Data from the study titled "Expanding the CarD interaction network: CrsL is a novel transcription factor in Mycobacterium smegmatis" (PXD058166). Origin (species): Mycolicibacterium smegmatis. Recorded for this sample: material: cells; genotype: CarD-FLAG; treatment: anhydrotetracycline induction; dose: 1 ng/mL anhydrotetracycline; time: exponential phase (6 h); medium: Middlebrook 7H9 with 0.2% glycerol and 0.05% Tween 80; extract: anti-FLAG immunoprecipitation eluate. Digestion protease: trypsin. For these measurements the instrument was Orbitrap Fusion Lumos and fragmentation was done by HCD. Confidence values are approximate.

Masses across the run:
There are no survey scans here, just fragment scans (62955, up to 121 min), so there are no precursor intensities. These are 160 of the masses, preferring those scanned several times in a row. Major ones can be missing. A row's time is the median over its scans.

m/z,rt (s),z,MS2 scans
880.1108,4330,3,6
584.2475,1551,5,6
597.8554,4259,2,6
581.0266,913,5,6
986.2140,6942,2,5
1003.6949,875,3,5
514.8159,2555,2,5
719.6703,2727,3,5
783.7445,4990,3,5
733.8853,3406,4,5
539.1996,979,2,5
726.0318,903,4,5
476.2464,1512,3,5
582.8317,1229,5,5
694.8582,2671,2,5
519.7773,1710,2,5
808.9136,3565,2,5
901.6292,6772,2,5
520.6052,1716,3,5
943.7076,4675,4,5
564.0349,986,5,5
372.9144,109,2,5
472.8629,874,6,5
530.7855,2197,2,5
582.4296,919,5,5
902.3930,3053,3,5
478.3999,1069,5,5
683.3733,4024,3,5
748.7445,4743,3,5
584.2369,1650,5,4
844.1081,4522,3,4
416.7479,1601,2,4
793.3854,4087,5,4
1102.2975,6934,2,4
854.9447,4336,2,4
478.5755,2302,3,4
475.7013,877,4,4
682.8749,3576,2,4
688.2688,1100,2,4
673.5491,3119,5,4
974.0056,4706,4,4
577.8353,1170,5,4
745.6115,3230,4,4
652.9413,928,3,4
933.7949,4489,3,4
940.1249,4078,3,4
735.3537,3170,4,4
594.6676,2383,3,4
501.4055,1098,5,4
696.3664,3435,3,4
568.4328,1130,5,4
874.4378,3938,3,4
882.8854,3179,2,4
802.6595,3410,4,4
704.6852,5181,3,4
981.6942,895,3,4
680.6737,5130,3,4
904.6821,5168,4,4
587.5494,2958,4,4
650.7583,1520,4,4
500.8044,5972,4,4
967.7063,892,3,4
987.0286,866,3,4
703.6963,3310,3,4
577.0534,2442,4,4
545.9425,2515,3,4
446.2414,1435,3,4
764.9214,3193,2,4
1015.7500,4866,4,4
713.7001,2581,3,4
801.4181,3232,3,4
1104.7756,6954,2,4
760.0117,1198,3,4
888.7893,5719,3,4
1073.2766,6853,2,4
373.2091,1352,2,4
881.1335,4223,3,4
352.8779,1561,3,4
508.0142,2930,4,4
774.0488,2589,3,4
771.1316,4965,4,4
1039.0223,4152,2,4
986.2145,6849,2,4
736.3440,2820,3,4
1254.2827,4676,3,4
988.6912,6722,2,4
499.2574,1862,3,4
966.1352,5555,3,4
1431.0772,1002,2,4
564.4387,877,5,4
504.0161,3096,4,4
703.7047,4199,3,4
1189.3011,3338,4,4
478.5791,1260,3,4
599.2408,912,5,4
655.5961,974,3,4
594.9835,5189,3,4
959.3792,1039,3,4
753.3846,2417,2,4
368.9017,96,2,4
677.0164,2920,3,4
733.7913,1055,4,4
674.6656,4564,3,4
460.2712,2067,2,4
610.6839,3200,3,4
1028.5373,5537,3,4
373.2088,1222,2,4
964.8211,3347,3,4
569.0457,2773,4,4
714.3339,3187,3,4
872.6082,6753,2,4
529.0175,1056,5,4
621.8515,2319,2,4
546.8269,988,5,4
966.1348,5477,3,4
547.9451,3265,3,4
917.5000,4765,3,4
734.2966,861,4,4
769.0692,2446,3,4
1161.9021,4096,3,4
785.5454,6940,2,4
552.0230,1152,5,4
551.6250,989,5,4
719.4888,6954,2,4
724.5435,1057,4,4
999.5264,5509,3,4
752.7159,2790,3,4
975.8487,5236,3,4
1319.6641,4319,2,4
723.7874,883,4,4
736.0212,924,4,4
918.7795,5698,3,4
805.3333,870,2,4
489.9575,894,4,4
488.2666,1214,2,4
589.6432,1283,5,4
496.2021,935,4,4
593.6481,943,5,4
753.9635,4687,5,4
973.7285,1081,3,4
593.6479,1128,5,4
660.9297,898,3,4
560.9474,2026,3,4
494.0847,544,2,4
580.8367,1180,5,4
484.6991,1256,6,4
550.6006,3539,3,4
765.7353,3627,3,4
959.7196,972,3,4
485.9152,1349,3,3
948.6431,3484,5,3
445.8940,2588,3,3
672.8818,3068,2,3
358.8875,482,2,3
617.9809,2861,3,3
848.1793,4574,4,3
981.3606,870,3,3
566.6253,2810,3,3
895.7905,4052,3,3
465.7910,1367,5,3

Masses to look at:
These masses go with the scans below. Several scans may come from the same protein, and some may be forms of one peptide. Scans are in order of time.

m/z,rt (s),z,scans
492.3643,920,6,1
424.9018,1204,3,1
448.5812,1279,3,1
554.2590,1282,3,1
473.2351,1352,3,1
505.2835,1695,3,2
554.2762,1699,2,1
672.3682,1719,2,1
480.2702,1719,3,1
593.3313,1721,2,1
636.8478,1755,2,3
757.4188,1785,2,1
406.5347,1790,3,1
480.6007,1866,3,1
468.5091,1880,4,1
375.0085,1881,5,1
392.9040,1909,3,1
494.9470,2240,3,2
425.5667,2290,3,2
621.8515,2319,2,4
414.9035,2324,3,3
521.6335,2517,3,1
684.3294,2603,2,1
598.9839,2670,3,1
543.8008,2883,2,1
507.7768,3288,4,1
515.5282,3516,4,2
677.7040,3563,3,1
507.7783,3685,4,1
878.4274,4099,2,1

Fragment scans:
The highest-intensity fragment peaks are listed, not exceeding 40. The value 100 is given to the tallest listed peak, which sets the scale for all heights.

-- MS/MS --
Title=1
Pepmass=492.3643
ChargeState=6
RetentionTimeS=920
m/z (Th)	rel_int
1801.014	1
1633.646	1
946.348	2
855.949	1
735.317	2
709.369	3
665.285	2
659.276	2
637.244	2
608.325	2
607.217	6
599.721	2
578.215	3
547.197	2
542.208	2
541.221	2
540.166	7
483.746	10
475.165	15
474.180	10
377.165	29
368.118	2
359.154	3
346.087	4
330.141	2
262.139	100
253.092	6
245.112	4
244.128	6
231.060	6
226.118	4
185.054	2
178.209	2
Assignments: no ion series assigned
Matches: none found

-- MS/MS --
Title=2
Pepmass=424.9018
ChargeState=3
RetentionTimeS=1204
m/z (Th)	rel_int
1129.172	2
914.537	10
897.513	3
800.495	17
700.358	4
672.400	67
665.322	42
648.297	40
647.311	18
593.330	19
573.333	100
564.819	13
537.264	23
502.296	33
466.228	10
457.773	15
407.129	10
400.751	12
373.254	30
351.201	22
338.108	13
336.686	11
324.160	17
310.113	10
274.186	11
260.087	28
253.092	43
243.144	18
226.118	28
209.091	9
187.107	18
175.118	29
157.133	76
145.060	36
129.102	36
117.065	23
Assignments:
175.118: y1+
274.186: y2+
373.254: y3+
502.296: y4+
573.333: y5+
672.400: y6+
800.495: y7+
400.751: y7++
914.537: y8+
457.773: y8++
564.819: y10++
593.330: y11++
145.060: b2+
260.087: b3+
700.358: b7+
897.513: y8-NH3+
117.065: a2+
243.144: internal-NK
Matches:
- SGDVNKVAEVVR	very high, 99%

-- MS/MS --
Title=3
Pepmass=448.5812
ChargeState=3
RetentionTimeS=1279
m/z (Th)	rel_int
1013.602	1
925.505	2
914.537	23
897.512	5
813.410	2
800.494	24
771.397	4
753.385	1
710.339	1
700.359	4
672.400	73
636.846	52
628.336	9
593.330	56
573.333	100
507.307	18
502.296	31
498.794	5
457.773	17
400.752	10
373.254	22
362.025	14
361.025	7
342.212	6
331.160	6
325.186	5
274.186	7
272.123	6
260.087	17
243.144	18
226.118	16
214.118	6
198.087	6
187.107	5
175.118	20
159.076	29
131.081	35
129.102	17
Against scan 2, this peptide measures about 71.04 Da heavier. Shared peaks include scan 2's y4+, y5+, y6+, y7+, y7++, y8+, y8++ and y11++. Moved by the same mass: that scan's b7+ to 771.397 (b8+ here).
Assignments:
175.118: y1+
274.186: y2+
373.254: y3+
502.296: y4+
573.333: y5+
672.400: y6+
800.494: y7+
400.752: y7++
914.537: y8+
457.773: y8++
1013.602: y9+
507.307: y9++
593.330: y11++
636.846: y12++
159.076: b2+
771.397: b8+
897.512: y8-NH3+
498.794: y9-NH3++
628.336: y12-NH3++
198.087: b3-H2O+
753.385: b8-H2O+
131.081: a2+
214.118: internal-VN
243.144: internal-NK
260.087: internal-SGD
272.123: internal-GDV
342.212: internal-VNK
Matches:
- ASGDVNKVAEVVR	very high, 99%

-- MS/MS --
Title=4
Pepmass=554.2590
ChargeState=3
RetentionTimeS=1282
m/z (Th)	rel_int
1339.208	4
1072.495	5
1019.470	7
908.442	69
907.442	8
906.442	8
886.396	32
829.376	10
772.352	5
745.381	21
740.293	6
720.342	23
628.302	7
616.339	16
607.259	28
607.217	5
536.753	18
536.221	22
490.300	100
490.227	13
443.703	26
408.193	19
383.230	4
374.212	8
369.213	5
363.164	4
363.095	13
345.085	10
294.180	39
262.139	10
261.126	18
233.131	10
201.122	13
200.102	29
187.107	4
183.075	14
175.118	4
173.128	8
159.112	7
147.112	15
Assignments:
147.112: y1+
628.302: y6+
772.352: y8+
829.376: y9+
886.396: y10+
443.703: y10++
1072.495: y12+
536.753: y12++
363.095: b3+
201.122: y2-NH3+
345.085: b3-H2O+
Matches:
- C(cam)DSIISVGGGSSHDAAK	high, 90%
Probable co-eluting peptide: AQYEEIAQR [z=2] - y1+ 175.118, b2+ 200.102, b3+ 363.164, y3+ 374.212, y5+ 616.339, y6+ 745.381, y7+ 908.442

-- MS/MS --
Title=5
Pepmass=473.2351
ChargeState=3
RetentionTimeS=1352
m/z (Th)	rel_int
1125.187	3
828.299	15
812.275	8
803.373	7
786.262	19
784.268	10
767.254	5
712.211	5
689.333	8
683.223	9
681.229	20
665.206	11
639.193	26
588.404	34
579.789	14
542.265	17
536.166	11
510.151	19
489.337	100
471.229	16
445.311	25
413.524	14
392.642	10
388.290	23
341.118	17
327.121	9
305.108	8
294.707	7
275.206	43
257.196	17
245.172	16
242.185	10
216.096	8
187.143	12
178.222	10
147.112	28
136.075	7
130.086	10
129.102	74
Assignments: no ion series assigned
Matches: not identified

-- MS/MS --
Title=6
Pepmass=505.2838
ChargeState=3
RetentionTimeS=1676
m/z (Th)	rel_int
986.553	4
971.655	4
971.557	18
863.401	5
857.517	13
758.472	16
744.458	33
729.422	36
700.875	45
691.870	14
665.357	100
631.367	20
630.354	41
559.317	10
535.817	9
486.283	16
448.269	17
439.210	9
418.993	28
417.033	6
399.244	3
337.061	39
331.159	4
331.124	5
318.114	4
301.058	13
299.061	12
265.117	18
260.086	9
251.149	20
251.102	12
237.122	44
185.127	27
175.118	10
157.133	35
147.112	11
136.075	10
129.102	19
Assignments:
175.118: y1+
559.317: y4+
630.354: y5+
729.422: y6+
857.517: y7+
971.557: y8+
486.283: y8++
535.817: y9++
665.357: y12++
700.875: y13++
185.127: b2+
691.870: y13-H2O++
157.133: a2+
260.086: internal-SGD
331.124: internal-ASGD
Matches:
- LASGDVNKVAE(cam)VVR	moderate, 70%
- another sequence or form	very low, 30%

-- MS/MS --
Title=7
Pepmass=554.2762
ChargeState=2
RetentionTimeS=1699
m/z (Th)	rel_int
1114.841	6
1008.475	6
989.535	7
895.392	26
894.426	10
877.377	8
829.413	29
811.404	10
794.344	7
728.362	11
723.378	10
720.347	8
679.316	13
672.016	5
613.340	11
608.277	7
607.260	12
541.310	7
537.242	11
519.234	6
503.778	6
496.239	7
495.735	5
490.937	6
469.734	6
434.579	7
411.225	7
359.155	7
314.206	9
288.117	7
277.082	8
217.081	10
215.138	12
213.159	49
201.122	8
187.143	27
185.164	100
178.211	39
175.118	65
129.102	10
Assignments: no ion series assigned
Matches: no reliable match

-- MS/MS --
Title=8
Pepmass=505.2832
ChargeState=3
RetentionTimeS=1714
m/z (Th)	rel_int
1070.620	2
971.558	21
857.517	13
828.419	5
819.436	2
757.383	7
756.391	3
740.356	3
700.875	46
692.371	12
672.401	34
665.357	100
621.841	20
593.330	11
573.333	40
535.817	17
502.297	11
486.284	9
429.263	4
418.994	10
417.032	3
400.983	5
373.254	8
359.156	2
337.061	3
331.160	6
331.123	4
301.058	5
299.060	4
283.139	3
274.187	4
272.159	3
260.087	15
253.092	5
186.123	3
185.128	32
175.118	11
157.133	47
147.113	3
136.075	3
Against scan 3, this peptide measures about 170.11 Da heavier. Shared peaks include that scan's y1+, y2+, y3+, y4+, y5+ and y6+.
Assignments:
175.118: y1+
274.187: y2+
373.254: y3+
502.297: y4+
573.333: y5+
672.401: y6+
857.517: y7+
429.263: y7++
971.558: y8+
486.284: y8++
1070.620: y9+
535.817: y9++
593.330: y10++
621.841: y11++
665.357: y12++
700.875: y13++
185.128: b2+
272.159: b3+
157.133: a2+
260.087: internal-SGD
331.123: internal-ASGD
359.156: internal-SGDV
Matches:
- LASGDVNK(cam)VAEVVR	high, 90%

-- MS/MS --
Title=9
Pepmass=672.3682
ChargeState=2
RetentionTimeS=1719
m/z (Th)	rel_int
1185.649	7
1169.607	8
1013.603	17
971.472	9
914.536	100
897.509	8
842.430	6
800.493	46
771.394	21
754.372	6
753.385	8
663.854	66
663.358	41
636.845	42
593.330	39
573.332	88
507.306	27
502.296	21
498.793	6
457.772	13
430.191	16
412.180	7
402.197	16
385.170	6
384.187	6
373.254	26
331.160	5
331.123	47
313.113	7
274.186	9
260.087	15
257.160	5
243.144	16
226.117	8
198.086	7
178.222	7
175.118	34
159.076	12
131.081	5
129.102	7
Same neutral mass as scan 3, in a different charge state, but 7 min later. Shared peaks include that scan's y5+, y7+, y8+, y8++, y9+, y9++, y11++ and y12++.
Assignments:
175.118: y1+
274.186: y2+
373.254: y3+
502.296: y4+
573.332: y5+
800.493: y7+
914.536: y8+
457.772: y8++
1013.603: y9+
507.306: y9++
1185.649: y11+
593.330: y11++
636.845: y12++
159.076: b2+
331.123: b4+
430.191: b5+
771.394: b8+
842.430: b9+
971.472: b10+
1169.607: b12+
257.160: y2-NH3+
897.509: y8-NH3+
498.793: y9-NH3++
198.086: b3-H2O+
313.113: b4-H2O+
412.180: b5-H2O+
753.385: b8-H2O+
754.372: b8-NH3+
131.081: a2+
402.197: a5+
663.358: p-H2O++
663.854: p-NH3++
243.144: internal-NK
260.087: internal-SGD
Matches:
- ASGDVNKVAEVVR	very high, 99%

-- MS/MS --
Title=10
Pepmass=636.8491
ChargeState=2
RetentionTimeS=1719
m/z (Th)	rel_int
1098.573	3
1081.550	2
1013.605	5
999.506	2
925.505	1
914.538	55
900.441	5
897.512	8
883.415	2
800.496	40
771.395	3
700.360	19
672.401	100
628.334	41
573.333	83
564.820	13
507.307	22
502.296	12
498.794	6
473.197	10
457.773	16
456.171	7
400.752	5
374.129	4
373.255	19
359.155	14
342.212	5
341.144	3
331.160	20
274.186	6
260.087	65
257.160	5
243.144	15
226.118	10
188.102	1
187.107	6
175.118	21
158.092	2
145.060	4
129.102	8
Same neutral mass as scan 2, in a different charge state, but 9 min later. Recurring here: that scan's y4+, y5+, y6+, y7+, y7++, y8+, y8++ and y10++.
Assignments:
175.118: y1+
274.186: y2+
373.255: y3+
502.296: y4+
573.333: y5+
672.401: y6+
800.496: y7+
400.752: y7++
914.538: y8+
457.773: y8++
1013.605: y9+
507.307: y9++
564.820: y10++
145.060: b2+
260.087: b3+
359.155: b4+
473.197: b5+
700.360: b7+
771.395: b8+
900.441: b9+
999.506: b10+
1098.573: b11+
158.092: y1-NH3+
257.160: y2-NH3+
897.512: y8-NH3+
498.794: y9-NH3++
341.144: b4-H2O+
456.171: b5-NH3+
883.415: b9-NH3+
1081.550: b11-NH3+
331.160: a4+
628.334: p-NH3++
243.144: internal-NK
342.212: internal-VNK
Matches:
- SGDVNKVAEVVR	very high, 99%

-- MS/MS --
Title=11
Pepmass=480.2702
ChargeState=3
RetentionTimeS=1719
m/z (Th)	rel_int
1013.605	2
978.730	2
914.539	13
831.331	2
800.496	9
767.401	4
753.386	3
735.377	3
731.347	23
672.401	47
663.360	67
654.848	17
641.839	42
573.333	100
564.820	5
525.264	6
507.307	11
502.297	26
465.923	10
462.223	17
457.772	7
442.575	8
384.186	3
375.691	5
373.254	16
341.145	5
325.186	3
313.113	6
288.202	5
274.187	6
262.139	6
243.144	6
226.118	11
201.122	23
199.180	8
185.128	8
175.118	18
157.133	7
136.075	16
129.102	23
Compared with scan 8, this peptide measures about 75.04 Da lighter. Shared peaks include that scan's b2+, y1+, y2+, y3+, y4+, y5+ and y6+. Shifted by that mass, divided by the ion's charge: that scan's y13++ to 663.360.
Assignments:
175.118: y1+
274.187: y2+
373.254: y3+
502.297: y4+
573.333: y5+
672.401: y6+
800.496: y7+
914.539: y8+
457.772: y8++
1013.605: y9+
507.307: y9++
564.820: y10++
663.360: y13++
442.575: y13+++
185.128: b2+
525.264: b6+
767.401: b8+
654.848: y13-NH3++
375.691: b8-NH3++
157.133: a2+
243.144: internal-NK
313.113: internal-AS(-h2o)GD
341.145: internal-S(-h2o)GDV
Matches:
- LAS(-h2o)GDVNKVAEVVR	moderate, 80%
- LASGD(-h2o)VNKVAEVVR	very low, 5%

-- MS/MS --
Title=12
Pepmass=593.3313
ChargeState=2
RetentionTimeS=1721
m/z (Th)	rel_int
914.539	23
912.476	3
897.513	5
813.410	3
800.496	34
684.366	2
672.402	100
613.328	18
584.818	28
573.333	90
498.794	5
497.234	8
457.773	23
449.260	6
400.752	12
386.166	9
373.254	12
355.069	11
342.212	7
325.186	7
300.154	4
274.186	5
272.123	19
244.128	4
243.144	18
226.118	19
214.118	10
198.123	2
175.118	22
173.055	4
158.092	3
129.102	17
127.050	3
Relative to scan 2, this peptide measures about 87.04 Da lighter. The peaks in common include that scan's y2+, y3+, y5+, y6+, y7+, y7++, y8+ and y8++. Shifted by that mass: that scan's b3+ to 173.055 (b2+ here), b7+ to 613.328 (b6+ here).
Assignments:
175.118: y1+
274.186: y2+
373.254: y3+
573.333: y5+
672.402: y6+
800.496: y7+
400.752: y7++
914.539: y8+
457.773: y8++
173.055: b2+
272.123: b3+
386.166: b4+
613.328: b6+
684.366: b7+
813.410: b8+
912.476: b9+
158.092: y1-NH3+
897.513: y8-NH3+
449.260: y8-NH3++
498.794: y9-NH3++
497.234: b5-NH3+
244.128: a3+
584.818: p-NH3++
214.118: internal-VN
243.144: internal-NK
300.154: internal-VAE
342.212: internal-VNK
Matches:
- GDVNKVAEVVR	very high, 99%

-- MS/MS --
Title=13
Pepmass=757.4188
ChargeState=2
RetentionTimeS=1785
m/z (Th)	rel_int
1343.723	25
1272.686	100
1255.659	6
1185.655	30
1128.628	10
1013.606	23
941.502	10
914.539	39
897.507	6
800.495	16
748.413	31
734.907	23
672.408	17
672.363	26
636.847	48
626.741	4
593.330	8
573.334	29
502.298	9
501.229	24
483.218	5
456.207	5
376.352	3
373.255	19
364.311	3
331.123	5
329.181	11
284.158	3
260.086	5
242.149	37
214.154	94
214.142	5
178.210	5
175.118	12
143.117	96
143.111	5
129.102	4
The same neutral mass as scan 8, in a different charge state. A modification may sit on another residue here, which would move the fragments between the two sites. The peaks in common include scan 8's y1+, y3+, y4+, y5+ and y6+.
Assignments:
175.118: y1+
373.255: y3+
502.298: y4+
573.334: y5+
672.408: y6+
800.495: y7+
914.539: y8+
1013.606: y9+
1128.628: y10+
1185.655: y11+
593.330: y11++
1272.686: y12+
636.847: y12++
1343.723: y13+
672.363: y13++
242.149: b2+
329.181: b3+
501.229: b5+
941.502: b9+
897.507: y8-NH3+
1255.659: y12-NH3+
483.218: b5-H2O+
143.117: a1+
214.154: a2+
748.413: p-H2O++
260.086: internal-SGD
331.123: internal-ASGD
Matches:
- (cam)-LASGDVNKVAEVVR	moderate, 65%
- another sequence or form	very low, 35%

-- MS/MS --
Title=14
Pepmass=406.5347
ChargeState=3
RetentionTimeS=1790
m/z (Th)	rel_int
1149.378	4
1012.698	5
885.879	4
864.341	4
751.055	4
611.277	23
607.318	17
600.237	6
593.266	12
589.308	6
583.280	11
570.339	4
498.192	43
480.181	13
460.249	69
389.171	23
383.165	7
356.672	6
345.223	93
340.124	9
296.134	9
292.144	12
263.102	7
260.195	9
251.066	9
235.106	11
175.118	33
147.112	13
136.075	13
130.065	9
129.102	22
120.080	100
Assignments:
175.118: y1+
345.223: y3+
460.249: y4+
607.318: y5+
296.134: b3+
383.165: b4+
498.192: b5+
611.277: b6+
589.308: y5-H2O+
480.181: b5-H2O+
593.266: b6-H2O+
583.280: a6+
235.106: internal-FD-CO
263.102: internal-FD
340.124: internal-HSD
120.080: Imm-F
Matches:
- ASHSDIFDGIR	very high, 99%

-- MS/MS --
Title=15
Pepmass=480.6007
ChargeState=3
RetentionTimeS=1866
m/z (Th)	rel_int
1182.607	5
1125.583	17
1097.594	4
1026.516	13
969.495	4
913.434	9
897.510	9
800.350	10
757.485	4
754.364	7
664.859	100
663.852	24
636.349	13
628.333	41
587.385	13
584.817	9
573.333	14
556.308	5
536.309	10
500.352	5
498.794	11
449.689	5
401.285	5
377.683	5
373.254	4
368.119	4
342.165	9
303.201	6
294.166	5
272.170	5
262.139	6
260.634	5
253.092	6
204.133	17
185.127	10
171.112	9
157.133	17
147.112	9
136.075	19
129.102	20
Against scan 8, the neutral mass is about 74.05 Da lighter. The peaks in common include that scan's b2+, y3+ and y5+. Shifted by that mass, divided by the ion's charge: scan 8's y8+ to 897.510, y9++ to 498.794, y10++ to 556.308, y11++ to 584.817, y12++ to 628.333.
Assignments:
373.254: y3+
573.333: y5+
897.510: y8+
498.794: y9++
556.308: y10++
584.817: y11++
628.333: y12++
663.852: y13++
185.127: b2+
157.133: a2+
Matches:
- LASGDVN(-nh3)KVAEVVR	moderate, 70%
- another sequence or form	very low, 30%

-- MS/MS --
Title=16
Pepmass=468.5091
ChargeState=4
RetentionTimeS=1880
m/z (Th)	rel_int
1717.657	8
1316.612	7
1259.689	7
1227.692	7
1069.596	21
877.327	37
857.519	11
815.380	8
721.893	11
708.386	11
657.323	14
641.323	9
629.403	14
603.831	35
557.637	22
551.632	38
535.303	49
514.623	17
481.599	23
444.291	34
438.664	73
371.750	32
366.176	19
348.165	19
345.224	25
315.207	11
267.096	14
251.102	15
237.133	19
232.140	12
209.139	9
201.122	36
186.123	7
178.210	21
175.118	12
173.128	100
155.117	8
Assignments:
175.118: y1+
232.140: y2+
345.224: y3+
444.291: y4+
629.403: y6+
315.207: y6++
371.750: y7++
857.519: y8+
1069.596: y10+
535.303: y10++
603.831: y11++
721.893: y13++
481.599: y13+++
514.623: y14+++
557.637: y15+++
201.122: b2+
173.128: a2+
186.123: internal-GK
209.139: internal-VH-CO
237.133: internal-VH
348.165: internal-EVH-H2O
366.176: internal-EVH
Matches:
- TVEVHVHPDDLGKVIGR	very high, 99%

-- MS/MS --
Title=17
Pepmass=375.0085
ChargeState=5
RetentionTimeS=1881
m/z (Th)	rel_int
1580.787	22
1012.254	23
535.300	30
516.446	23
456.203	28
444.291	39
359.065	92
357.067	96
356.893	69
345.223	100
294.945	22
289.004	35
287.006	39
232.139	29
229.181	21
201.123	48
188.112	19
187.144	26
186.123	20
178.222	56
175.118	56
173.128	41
The same neutral mass as scan 16, at another charge and at about the same time. Recurring here: that scan's b2+, y1+, y2+, y3+, y4+ and y10++.
Assignments:
175.118: y1+
232.139: y2+
345.223: y3+
444.291: y4+
535.300: y10++
201.123: b2+
173.128: a2+
Matches:
- TVEVHVHPDDLGKVIGR	high, 90%

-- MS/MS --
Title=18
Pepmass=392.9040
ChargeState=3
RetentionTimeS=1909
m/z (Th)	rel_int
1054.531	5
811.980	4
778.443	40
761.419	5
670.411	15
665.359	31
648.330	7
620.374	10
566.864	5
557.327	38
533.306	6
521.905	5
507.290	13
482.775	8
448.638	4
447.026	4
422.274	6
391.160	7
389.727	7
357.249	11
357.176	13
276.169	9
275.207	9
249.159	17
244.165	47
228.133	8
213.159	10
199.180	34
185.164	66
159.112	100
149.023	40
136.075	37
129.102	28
Assignments:
275.207: y2+
422.274: y3+
665.359: y5+
778.443: y6+
389.727: y6++
482.775: y8++
213.159: b2+
129.102: y1-H2O+
533.306: y4-H2O+
648.330: y5-NH3+
761.419: y6-NH3+
507.290: b9-NH3++
185.164: a2+
357.176: internal-INE
391.160: internal-NEF
Matches:
- LVSVINEFKK	very high, 99%

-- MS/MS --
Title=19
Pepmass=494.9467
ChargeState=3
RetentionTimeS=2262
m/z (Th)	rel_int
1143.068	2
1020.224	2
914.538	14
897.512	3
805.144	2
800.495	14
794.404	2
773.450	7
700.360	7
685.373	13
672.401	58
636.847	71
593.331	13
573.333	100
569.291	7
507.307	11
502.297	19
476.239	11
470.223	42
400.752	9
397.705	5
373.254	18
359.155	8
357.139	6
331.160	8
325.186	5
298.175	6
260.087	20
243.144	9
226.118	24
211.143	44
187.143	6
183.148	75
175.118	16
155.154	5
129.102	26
Compared with scan 8, this peptide measures about 31.01 Da lighter. The peaks in common include that scan's y1+, y3+, y4+, y5+ and y6+.
Assignments:
175.118: y1+
373.254: y3+
502.297: y4+
573.333: y5+
672.401: y6+
800.495: y7+
400.752: y7++
914.538: y8+
507.307: y9++
593.331: y11++
636.847: y12++
211.143: b2+
298.175: b3+
470.223: b5+
569.291: b6+
897.512: y8-NH3+
794.404: b8-NH3+
397.705: b8-NH3++
183.148: a2+
243.144: internal-NK
260.087: internal-SGD
359.155: internal-SGDV
Matches:
- (+26)-LASGDVNKVAEVVR	moderate, 75%
- another sequence or form	very low, 25%

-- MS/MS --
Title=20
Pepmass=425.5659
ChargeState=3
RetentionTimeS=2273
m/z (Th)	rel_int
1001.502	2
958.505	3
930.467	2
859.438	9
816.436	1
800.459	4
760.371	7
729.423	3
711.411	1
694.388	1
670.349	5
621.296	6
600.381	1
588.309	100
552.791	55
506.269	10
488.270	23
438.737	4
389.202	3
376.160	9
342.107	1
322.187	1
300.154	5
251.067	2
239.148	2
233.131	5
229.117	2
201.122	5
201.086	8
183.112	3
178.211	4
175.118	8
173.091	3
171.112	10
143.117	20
Assignments:
175.118: y1+
506.269: y3+
621.296: y4+
389.202: y5++
438.737: y6++
488.270: y7++
552.791: y8++
588.309: y9++
171.112: b2+
300.154: b3+
376.160: y2-NH3+
760.371: y5-NH3+
859.438: y6-NH3+
958.505: y7-NH3+
143.117: a2+
173.091: internal-AE-CO
201.086: internal-AE
201.122: internal-EV-CO
229.117: internal-EV
Matches:
- VAEVVRDLW(diox)R	high, 90%

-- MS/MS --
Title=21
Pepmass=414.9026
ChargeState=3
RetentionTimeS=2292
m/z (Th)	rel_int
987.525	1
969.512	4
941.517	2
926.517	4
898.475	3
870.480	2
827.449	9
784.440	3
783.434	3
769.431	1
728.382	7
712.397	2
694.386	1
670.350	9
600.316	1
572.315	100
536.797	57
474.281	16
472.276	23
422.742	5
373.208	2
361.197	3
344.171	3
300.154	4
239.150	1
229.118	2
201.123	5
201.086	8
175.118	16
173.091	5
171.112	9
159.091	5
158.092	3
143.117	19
Against scan 20, the neutral mass is about 31.99 Da lighter. Shared peaks include that scan's b2+, b3+ and y1+. Moved by the same mass, divided by the ion's charge: that scan's y3+ to 474.281, y5++ to 373.208, y6++ to 422.742, y7++ to 472.276, y8++ to 536.797.
Assignments:
175.118: y1+
361.197: y2+
474.281: y3+
373.208: y5++
422.742: y6++
472.276: y7++
536.797: y8++
572.315: y9++
171.112: b2+
300.154: b3+
158.092: y1-NH3+
344.171: y2-NH3+
728.382: y5-NH3+
827.449: y6-NH3+
926.517: y7-NH3+
143.117: a2+
173.091: internal-AE-CO
201.086: internal-AE
201.123: internal-EV-CO
229.118: internal-EV
159.091: Imm-W
Matches:
- VAEVVRDLWR	very high, 99%

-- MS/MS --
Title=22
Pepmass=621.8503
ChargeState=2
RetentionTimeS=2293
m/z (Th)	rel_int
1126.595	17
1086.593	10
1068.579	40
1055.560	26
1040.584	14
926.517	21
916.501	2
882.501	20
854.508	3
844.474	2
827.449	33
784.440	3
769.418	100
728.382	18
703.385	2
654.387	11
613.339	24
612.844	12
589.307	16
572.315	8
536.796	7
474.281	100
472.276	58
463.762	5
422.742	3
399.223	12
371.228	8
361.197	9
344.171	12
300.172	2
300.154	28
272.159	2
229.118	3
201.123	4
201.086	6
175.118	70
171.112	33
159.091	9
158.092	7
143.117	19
Same neutral mass as scan 21, at another charge and at about the same time. Shared peaks include scan 21's b3+, y1+, y2+, y3+, y6++, y7++, y8++ and y9++.
Assignments:
175.118: y1+
361.197: y2+
474.281: y3+
589.307: y4+
844.474: y6+
422.742: y6++
472.276: y7++
536.796: y8++
572.315: y9++
171.112: b2+
300.154: b3+
399.223: b4+
654.387: b6+
769.418: b7+
882.501: b8+
1068.579: b9+
158.092: y1-NH3+
344.171: y2-NH3+
728.382: y5-NH3+
827.449: y6-NH3+
926.517: y7-NH3+
463.762: y7-NH3++
1055.560: y8-NH3+
1126.595: y9-NH3+
143.117: a2+
272.159: a3+
371.228: a4+
854.508: a8+
1040.584: a9+
612.844: p-H2O++
613.339: p-NH3++
201.086: internal-AE
201.123: internal-EV-CO
229.118: internal-EV
159.091: Imm-W
Matches:
- VAEVVRDLWR	very high, 99%

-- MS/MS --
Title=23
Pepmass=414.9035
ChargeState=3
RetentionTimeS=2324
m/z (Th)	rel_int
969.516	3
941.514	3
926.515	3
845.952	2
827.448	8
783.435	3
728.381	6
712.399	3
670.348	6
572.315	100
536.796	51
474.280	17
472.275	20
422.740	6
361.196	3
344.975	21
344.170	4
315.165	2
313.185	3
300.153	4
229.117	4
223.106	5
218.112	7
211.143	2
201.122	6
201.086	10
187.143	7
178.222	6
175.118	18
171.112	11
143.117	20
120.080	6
Same neutral mass as scan 22, at another charge. Recurring here: scan 22's b3+, y1+, y2+, y3+, y6++, y7++, y8++ and y9++.
Assignments:
175.118: y1+
361.196: y2+
474.280: y3+
422.740: y6++
472.275: y7++
536.796: y8++
572.315: y9++
171.112: b2+
300.153: b3+
344.170: y2-NH3+
728.381: y5-NH3+
827.448: y6-NH3+
926.515: y7-NH3+
143.117: a2+
201.086: internal-AE
201.122: internal-EV-CO
229.117: internal-EV
Matches:
- VAEVVRDLWR	very high, 99%

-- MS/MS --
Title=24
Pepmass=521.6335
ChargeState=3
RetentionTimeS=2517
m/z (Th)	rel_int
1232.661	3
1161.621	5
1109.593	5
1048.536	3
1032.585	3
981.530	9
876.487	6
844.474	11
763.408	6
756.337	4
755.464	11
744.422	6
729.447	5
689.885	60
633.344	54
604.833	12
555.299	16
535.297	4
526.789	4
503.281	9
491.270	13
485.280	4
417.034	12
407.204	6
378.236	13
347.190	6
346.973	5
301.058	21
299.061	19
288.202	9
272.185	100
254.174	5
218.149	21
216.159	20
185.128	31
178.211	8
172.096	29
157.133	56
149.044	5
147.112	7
Assignments:
147.112: y1+
218.149: y2+
347.190: y3+
503.281: y5+
729.447: y7+
844.474: y8+
981.530: y9+
491.270: y9++
526.789: y10++
1109.593: y11+
555.299: y11++
604.833: y12++
633.344: y13++
689.885: y14++
185.128: b2+
157.133: a2+
Matches:
- ALLGVGAHDIIGVEAK	very high, 99%

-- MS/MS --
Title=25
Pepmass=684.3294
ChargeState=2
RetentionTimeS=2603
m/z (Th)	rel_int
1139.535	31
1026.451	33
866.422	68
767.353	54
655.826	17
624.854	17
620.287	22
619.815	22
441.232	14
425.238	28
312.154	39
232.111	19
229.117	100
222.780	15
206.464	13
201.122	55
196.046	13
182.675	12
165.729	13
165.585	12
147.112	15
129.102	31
Assignments: no ion series assigned
Matches: none found

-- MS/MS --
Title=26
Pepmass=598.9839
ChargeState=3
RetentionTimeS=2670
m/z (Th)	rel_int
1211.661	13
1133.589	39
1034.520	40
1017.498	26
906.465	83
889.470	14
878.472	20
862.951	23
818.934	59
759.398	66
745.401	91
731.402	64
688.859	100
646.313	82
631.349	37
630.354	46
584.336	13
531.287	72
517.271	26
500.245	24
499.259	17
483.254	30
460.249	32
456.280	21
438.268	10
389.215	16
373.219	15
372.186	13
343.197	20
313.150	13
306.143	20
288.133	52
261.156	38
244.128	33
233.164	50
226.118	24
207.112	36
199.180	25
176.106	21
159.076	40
Assignments:
261.156: y2+
389.215: y3+
517.271: y4+
646.313: y5+
759.398: y6+
906.465: y7+
1034.520: y8+
1133.589: y9+
631.349: y10++
688.859: y11++
745.401: y12++
818.934: y13++
159.076: b2+
306.143: b3+
889.470: b8+
244.128: y2-NH3+
372.186: y3-NH3+
499.259: y4-H2O+
500.245: y4-NH3+
1017.498: y8-NH3+
288.133: b3-H2O+
343.197: internal-DKV
456.280: internal-IDKV
Matches:
- ASFIDKVQFLEQQNK	very high, 99%

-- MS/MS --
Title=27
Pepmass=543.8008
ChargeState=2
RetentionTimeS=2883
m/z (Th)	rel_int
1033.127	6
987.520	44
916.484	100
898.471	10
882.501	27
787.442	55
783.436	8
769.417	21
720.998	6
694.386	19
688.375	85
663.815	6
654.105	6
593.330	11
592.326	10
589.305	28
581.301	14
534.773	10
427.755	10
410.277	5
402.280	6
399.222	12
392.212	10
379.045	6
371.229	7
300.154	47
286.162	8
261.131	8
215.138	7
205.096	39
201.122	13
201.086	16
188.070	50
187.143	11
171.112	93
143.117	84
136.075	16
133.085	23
Against scan 21, this peptide measures about 156.10 Da lighter. Recurring here: that scan's b2+ and b3+. Moved by the same mass: scan 21's y2+ to 205.096 (y1+ here).
Assignments:
205.096: y1+
589.305: y4+
688.375: y5+
787.442: y6+
916.484: y7+
987.520: y8+
171.112: b2+
300.154: b3+
399.222: b4+
769.417: b7+
882.501: b8+
898.471: y7-H2O+
143.117: a2+
371.229: a4+
201.086: internal-AE
Matches:
- VAEVVRDLW	very high, 99%

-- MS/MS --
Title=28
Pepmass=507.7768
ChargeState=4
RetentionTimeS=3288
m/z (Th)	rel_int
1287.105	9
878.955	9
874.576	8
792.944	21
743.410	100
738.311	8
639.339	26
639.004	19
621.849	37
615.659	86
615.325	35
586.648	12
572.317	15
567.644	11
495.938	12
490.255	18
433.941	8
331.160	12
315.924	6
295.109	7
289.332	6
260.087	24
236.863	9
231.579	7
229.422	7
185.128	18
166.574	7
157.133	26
Against scan 8, this peptide measures about 514.25 Da heavier. Shared peaks include that scan's b2+. Moved by the same mass, divided by the ion's charge: scan 8's y8++ to 743.410 (y12++ here), y9++ to 792.944 (y13++ here).
Assignments:
572.317: y9++
621.849: y10++
743.410: y12++
495.938: y12+++
792.944: y13++
615.325: y16+++
639.004: y17+++
185.128: b2+
157.133: a2+
260.087: internal-SGD
639.339: y17+++ iso1
Matches:
- LASGDVN(deam)KVAEVVRDLWR	high, 85%
- another sequence or form	very low, 15%

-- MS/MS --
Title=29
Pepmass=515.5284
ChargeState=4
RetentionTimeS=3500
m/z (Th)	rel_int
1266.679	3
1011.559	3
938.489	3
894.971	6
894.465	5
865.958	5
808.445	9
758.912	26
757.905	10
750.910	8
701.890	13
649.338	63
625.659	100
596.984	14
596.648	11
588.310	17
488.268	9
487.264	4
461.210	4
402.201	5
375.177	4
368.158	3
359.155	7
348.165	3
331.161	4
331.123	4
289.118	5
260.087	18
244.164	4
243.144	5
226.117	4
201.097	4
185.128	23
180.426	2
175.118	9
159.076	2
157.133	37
Against scan 20, the neutral mass is about 784.41 Da heavier. The peaks in common include that scan's y1+, y7++ and y9++.
Assignments:
175.118: y1+
488.268: y7++
588.310: y9++
701.890: y11++
758.912: y12++
808.445: y13++
865.958: y14++
894.465: y15++
596.648: y15+++
625.659: y16+++
649.338: y17+++
185.128: b2+
375.177: y2-H2O+
938.489: b10-NH3+
157.133: a2+
244.164: a3+
159.076: internal-AS
243.144: internal-NK
260.087: internal-SGD
331.123: internal-ASGD
359.155: internal-SGDV
596.984: y15+++ iso1
894.971: y15++ iso1
Matches:
- LASGDVNKVAEVVRDLW(diox)R	high, 85%
- another sequence or form	very low, 15%

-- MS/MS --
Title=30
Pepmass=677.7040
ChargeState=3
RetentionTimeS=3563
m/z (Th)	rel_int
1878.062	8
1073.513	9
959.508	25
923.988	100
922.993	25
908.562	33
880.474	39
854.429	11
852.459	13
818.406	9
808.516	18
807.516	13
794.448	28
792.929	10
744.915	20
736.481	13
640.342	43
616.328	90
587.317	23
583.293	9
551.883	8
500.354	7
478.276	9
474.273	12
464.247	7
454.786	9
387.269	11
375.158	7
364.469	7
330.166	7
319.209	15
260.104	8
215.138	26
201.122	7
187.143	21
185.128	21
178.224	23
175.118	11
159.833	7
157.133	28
Assignments:
175.118: y1+
478.276: y3+
474.273: y7++
744.915: y12++
794.448: y13++
880.474: y15++
587.317: y15+++
923.988: y16++
616.328: y16+++
959.508: y17++
185.128: b2+
157.133: a2+
Matches:
- LASGDVNKVAEVVRDLW(kyn)R	low, 40%
- another sequence or form	low, 60%

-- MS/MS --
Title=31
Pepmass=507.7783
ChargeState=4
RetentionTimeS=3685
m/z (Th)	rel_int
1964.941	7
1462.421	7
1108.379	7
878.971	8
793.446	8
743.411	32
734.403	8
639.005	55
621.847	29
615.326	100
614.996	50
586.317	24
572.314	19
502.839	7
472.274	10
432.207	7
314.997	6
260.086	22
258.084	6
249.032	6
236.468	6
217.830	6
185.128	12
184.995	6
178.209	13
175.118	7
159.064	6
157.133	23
The same precursor as scan 28, but 7 min later. The peaks in common include scan 28's b2+, y9++, y10++, y12++, y16+++ and y17+++.
Assignments:
175.118: y1+
472.274: y7++
572.314: y9++
621.847: y10++
743.411: y12++
878.971: y15++
586.317: y15+++
615.326: y16+++
639.005: y17+++
185.128: b2+
734.403: y12-H2O++
157.133: a2+
260.086: internal-SGD
Matches:
- LASGDVN(deam)KVAEVVRDLWR	high, 85%
- another sequence or form	very low, 15%

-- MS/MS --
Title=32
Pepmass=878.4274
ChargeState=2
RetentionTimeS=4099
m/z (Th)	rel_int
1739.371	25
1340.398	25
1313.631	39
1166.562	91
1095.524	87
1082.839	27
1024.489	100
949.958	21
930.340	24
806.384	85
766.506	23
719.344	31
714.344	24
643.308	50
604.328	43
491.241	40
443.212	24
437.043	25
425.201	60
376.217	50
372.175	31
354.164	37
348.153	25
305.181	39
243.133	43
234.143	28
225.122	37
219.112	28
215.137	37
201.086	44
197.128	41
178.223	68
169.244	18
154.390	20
Assignments:
234.143: y2+
305.181: y3+
376.217: y4+
491.241: y5+
604.328: y6+
806.384: y8+
1024.489: y10+
1095.524: y11+
1166.562: y12+
1313.631: y13+
243.133: b2+
372.175: b3+
443.212: b4+
225.122: b2-H2O+
354.164: b3-H2O+
425.201: b4-H2O+
643.308: b6-H2O+
714.344: b7-H2O+
215.137: a2+
201.086: internal-EA
219.112: internal-AF
348.153: internal-EAF
Matches:
- ELEAFAAFASDLDAASK	very high, 99%

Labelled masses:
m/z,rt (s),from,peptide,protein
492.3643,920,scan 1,unknown,-
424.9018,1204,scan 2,SGDVNKVAEVVR,carD
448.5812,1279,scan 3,ASGDVNKVAEVVR,carD
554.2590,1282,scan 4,C(cam)DSIISVGGGSSHDAAK,"Methanol:N,N-dimethyl-4-nitrosoaniline oxidoreductase (I7GAD7)"
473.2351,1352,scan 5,unknown,-
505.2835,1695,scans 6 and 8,LASGDVNK(cam)VAEVVR,carD
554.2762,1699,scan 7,unknown,-
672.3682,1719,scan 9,ASGDVNKVAEVVR,carD
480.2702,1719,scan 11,LAS(-h2o)GDVNKVAEVVR (site uncertain),carD
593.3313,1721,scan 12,GDVNKVAEVVR,carD
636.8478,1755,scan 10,SGDVNKVAEVVR,carD
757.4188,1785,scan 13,(cam)-LASGDVNKVAEVVR (uncertain),"carD, if the peptide is right"
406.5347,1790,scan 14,ASHSDIFDGIR,atpA
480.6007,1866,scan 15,LASGDVN(-nh3)KVAEVVR (uncertain),"carD, if the peptide is right"
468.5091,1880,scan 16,TVEVHVHPDDLGKVIGR,khpA
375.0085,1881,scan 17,TVEVHVHPDDLGKVIGR,khpA
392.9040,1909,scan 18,LVSVINEFKK,atpA
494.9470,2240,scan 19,(+26)-LASGDVNKVAEVVR (uncertain),"carD, if the peptide is right"
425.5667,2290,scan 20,VAEVVRDLW(diox)R,carD
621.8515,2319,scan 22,VAEVVRDLWR,carD
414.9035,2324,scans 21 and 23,VAEVVRDLWR,carD
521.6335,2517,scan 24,ALLGVGAHDIIGVEAK,"Methanol:N,N-dimethyl-4-nitrosoaniline oxidoreductase (I7GAD7)"
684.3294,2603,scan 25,unknown,-
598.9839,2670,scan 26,ASFIDKVQFLEQQNK,-
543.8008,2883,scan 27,VAEVVRDLW,carD
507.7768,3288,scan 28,LASGDVN(deam)KVAEVVRDLWR,carD
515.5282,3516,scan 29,LASGDVNKVAEVVRDLW(diox)R,carD
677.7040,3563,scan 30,LASGDVNKVAEVVRDLW(kyn)R (only a guess),"carD, if the peptide is right"
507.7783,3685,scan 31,LASGDVN(deam)KVAEVVRDLWR,carD
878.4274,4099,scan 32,ELEAFAAFASDLDAASK,atpA

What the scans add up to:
- Scans 2, 3, 8, 9, 10, 11, 12, 20, 21, 22, 23, 27, 28, 29 and 31: 7 peptides of RNA polymerase-binding transcription factor CarD (carD, A0R561). These scans cover residues 96-113 of its 162 residues. Scans 6, 13, 15, 19 and 30 may belong here too.
- Scans 4 and 24: 2 peptides of Methanol:N,N-dimethyl-4-nitrosoaniline oxidoreductase (MSMEI_6081, I7GAD7). These scans cover residues 22-37 and 98-114 of its 423 residues.
- Scans 14, 18 and 32: 3 peptides of ATP synthase subunit alpha (atpA, A0R202). These scans cover residues 402-418, 477-487 and 500-509 of its 548 residues.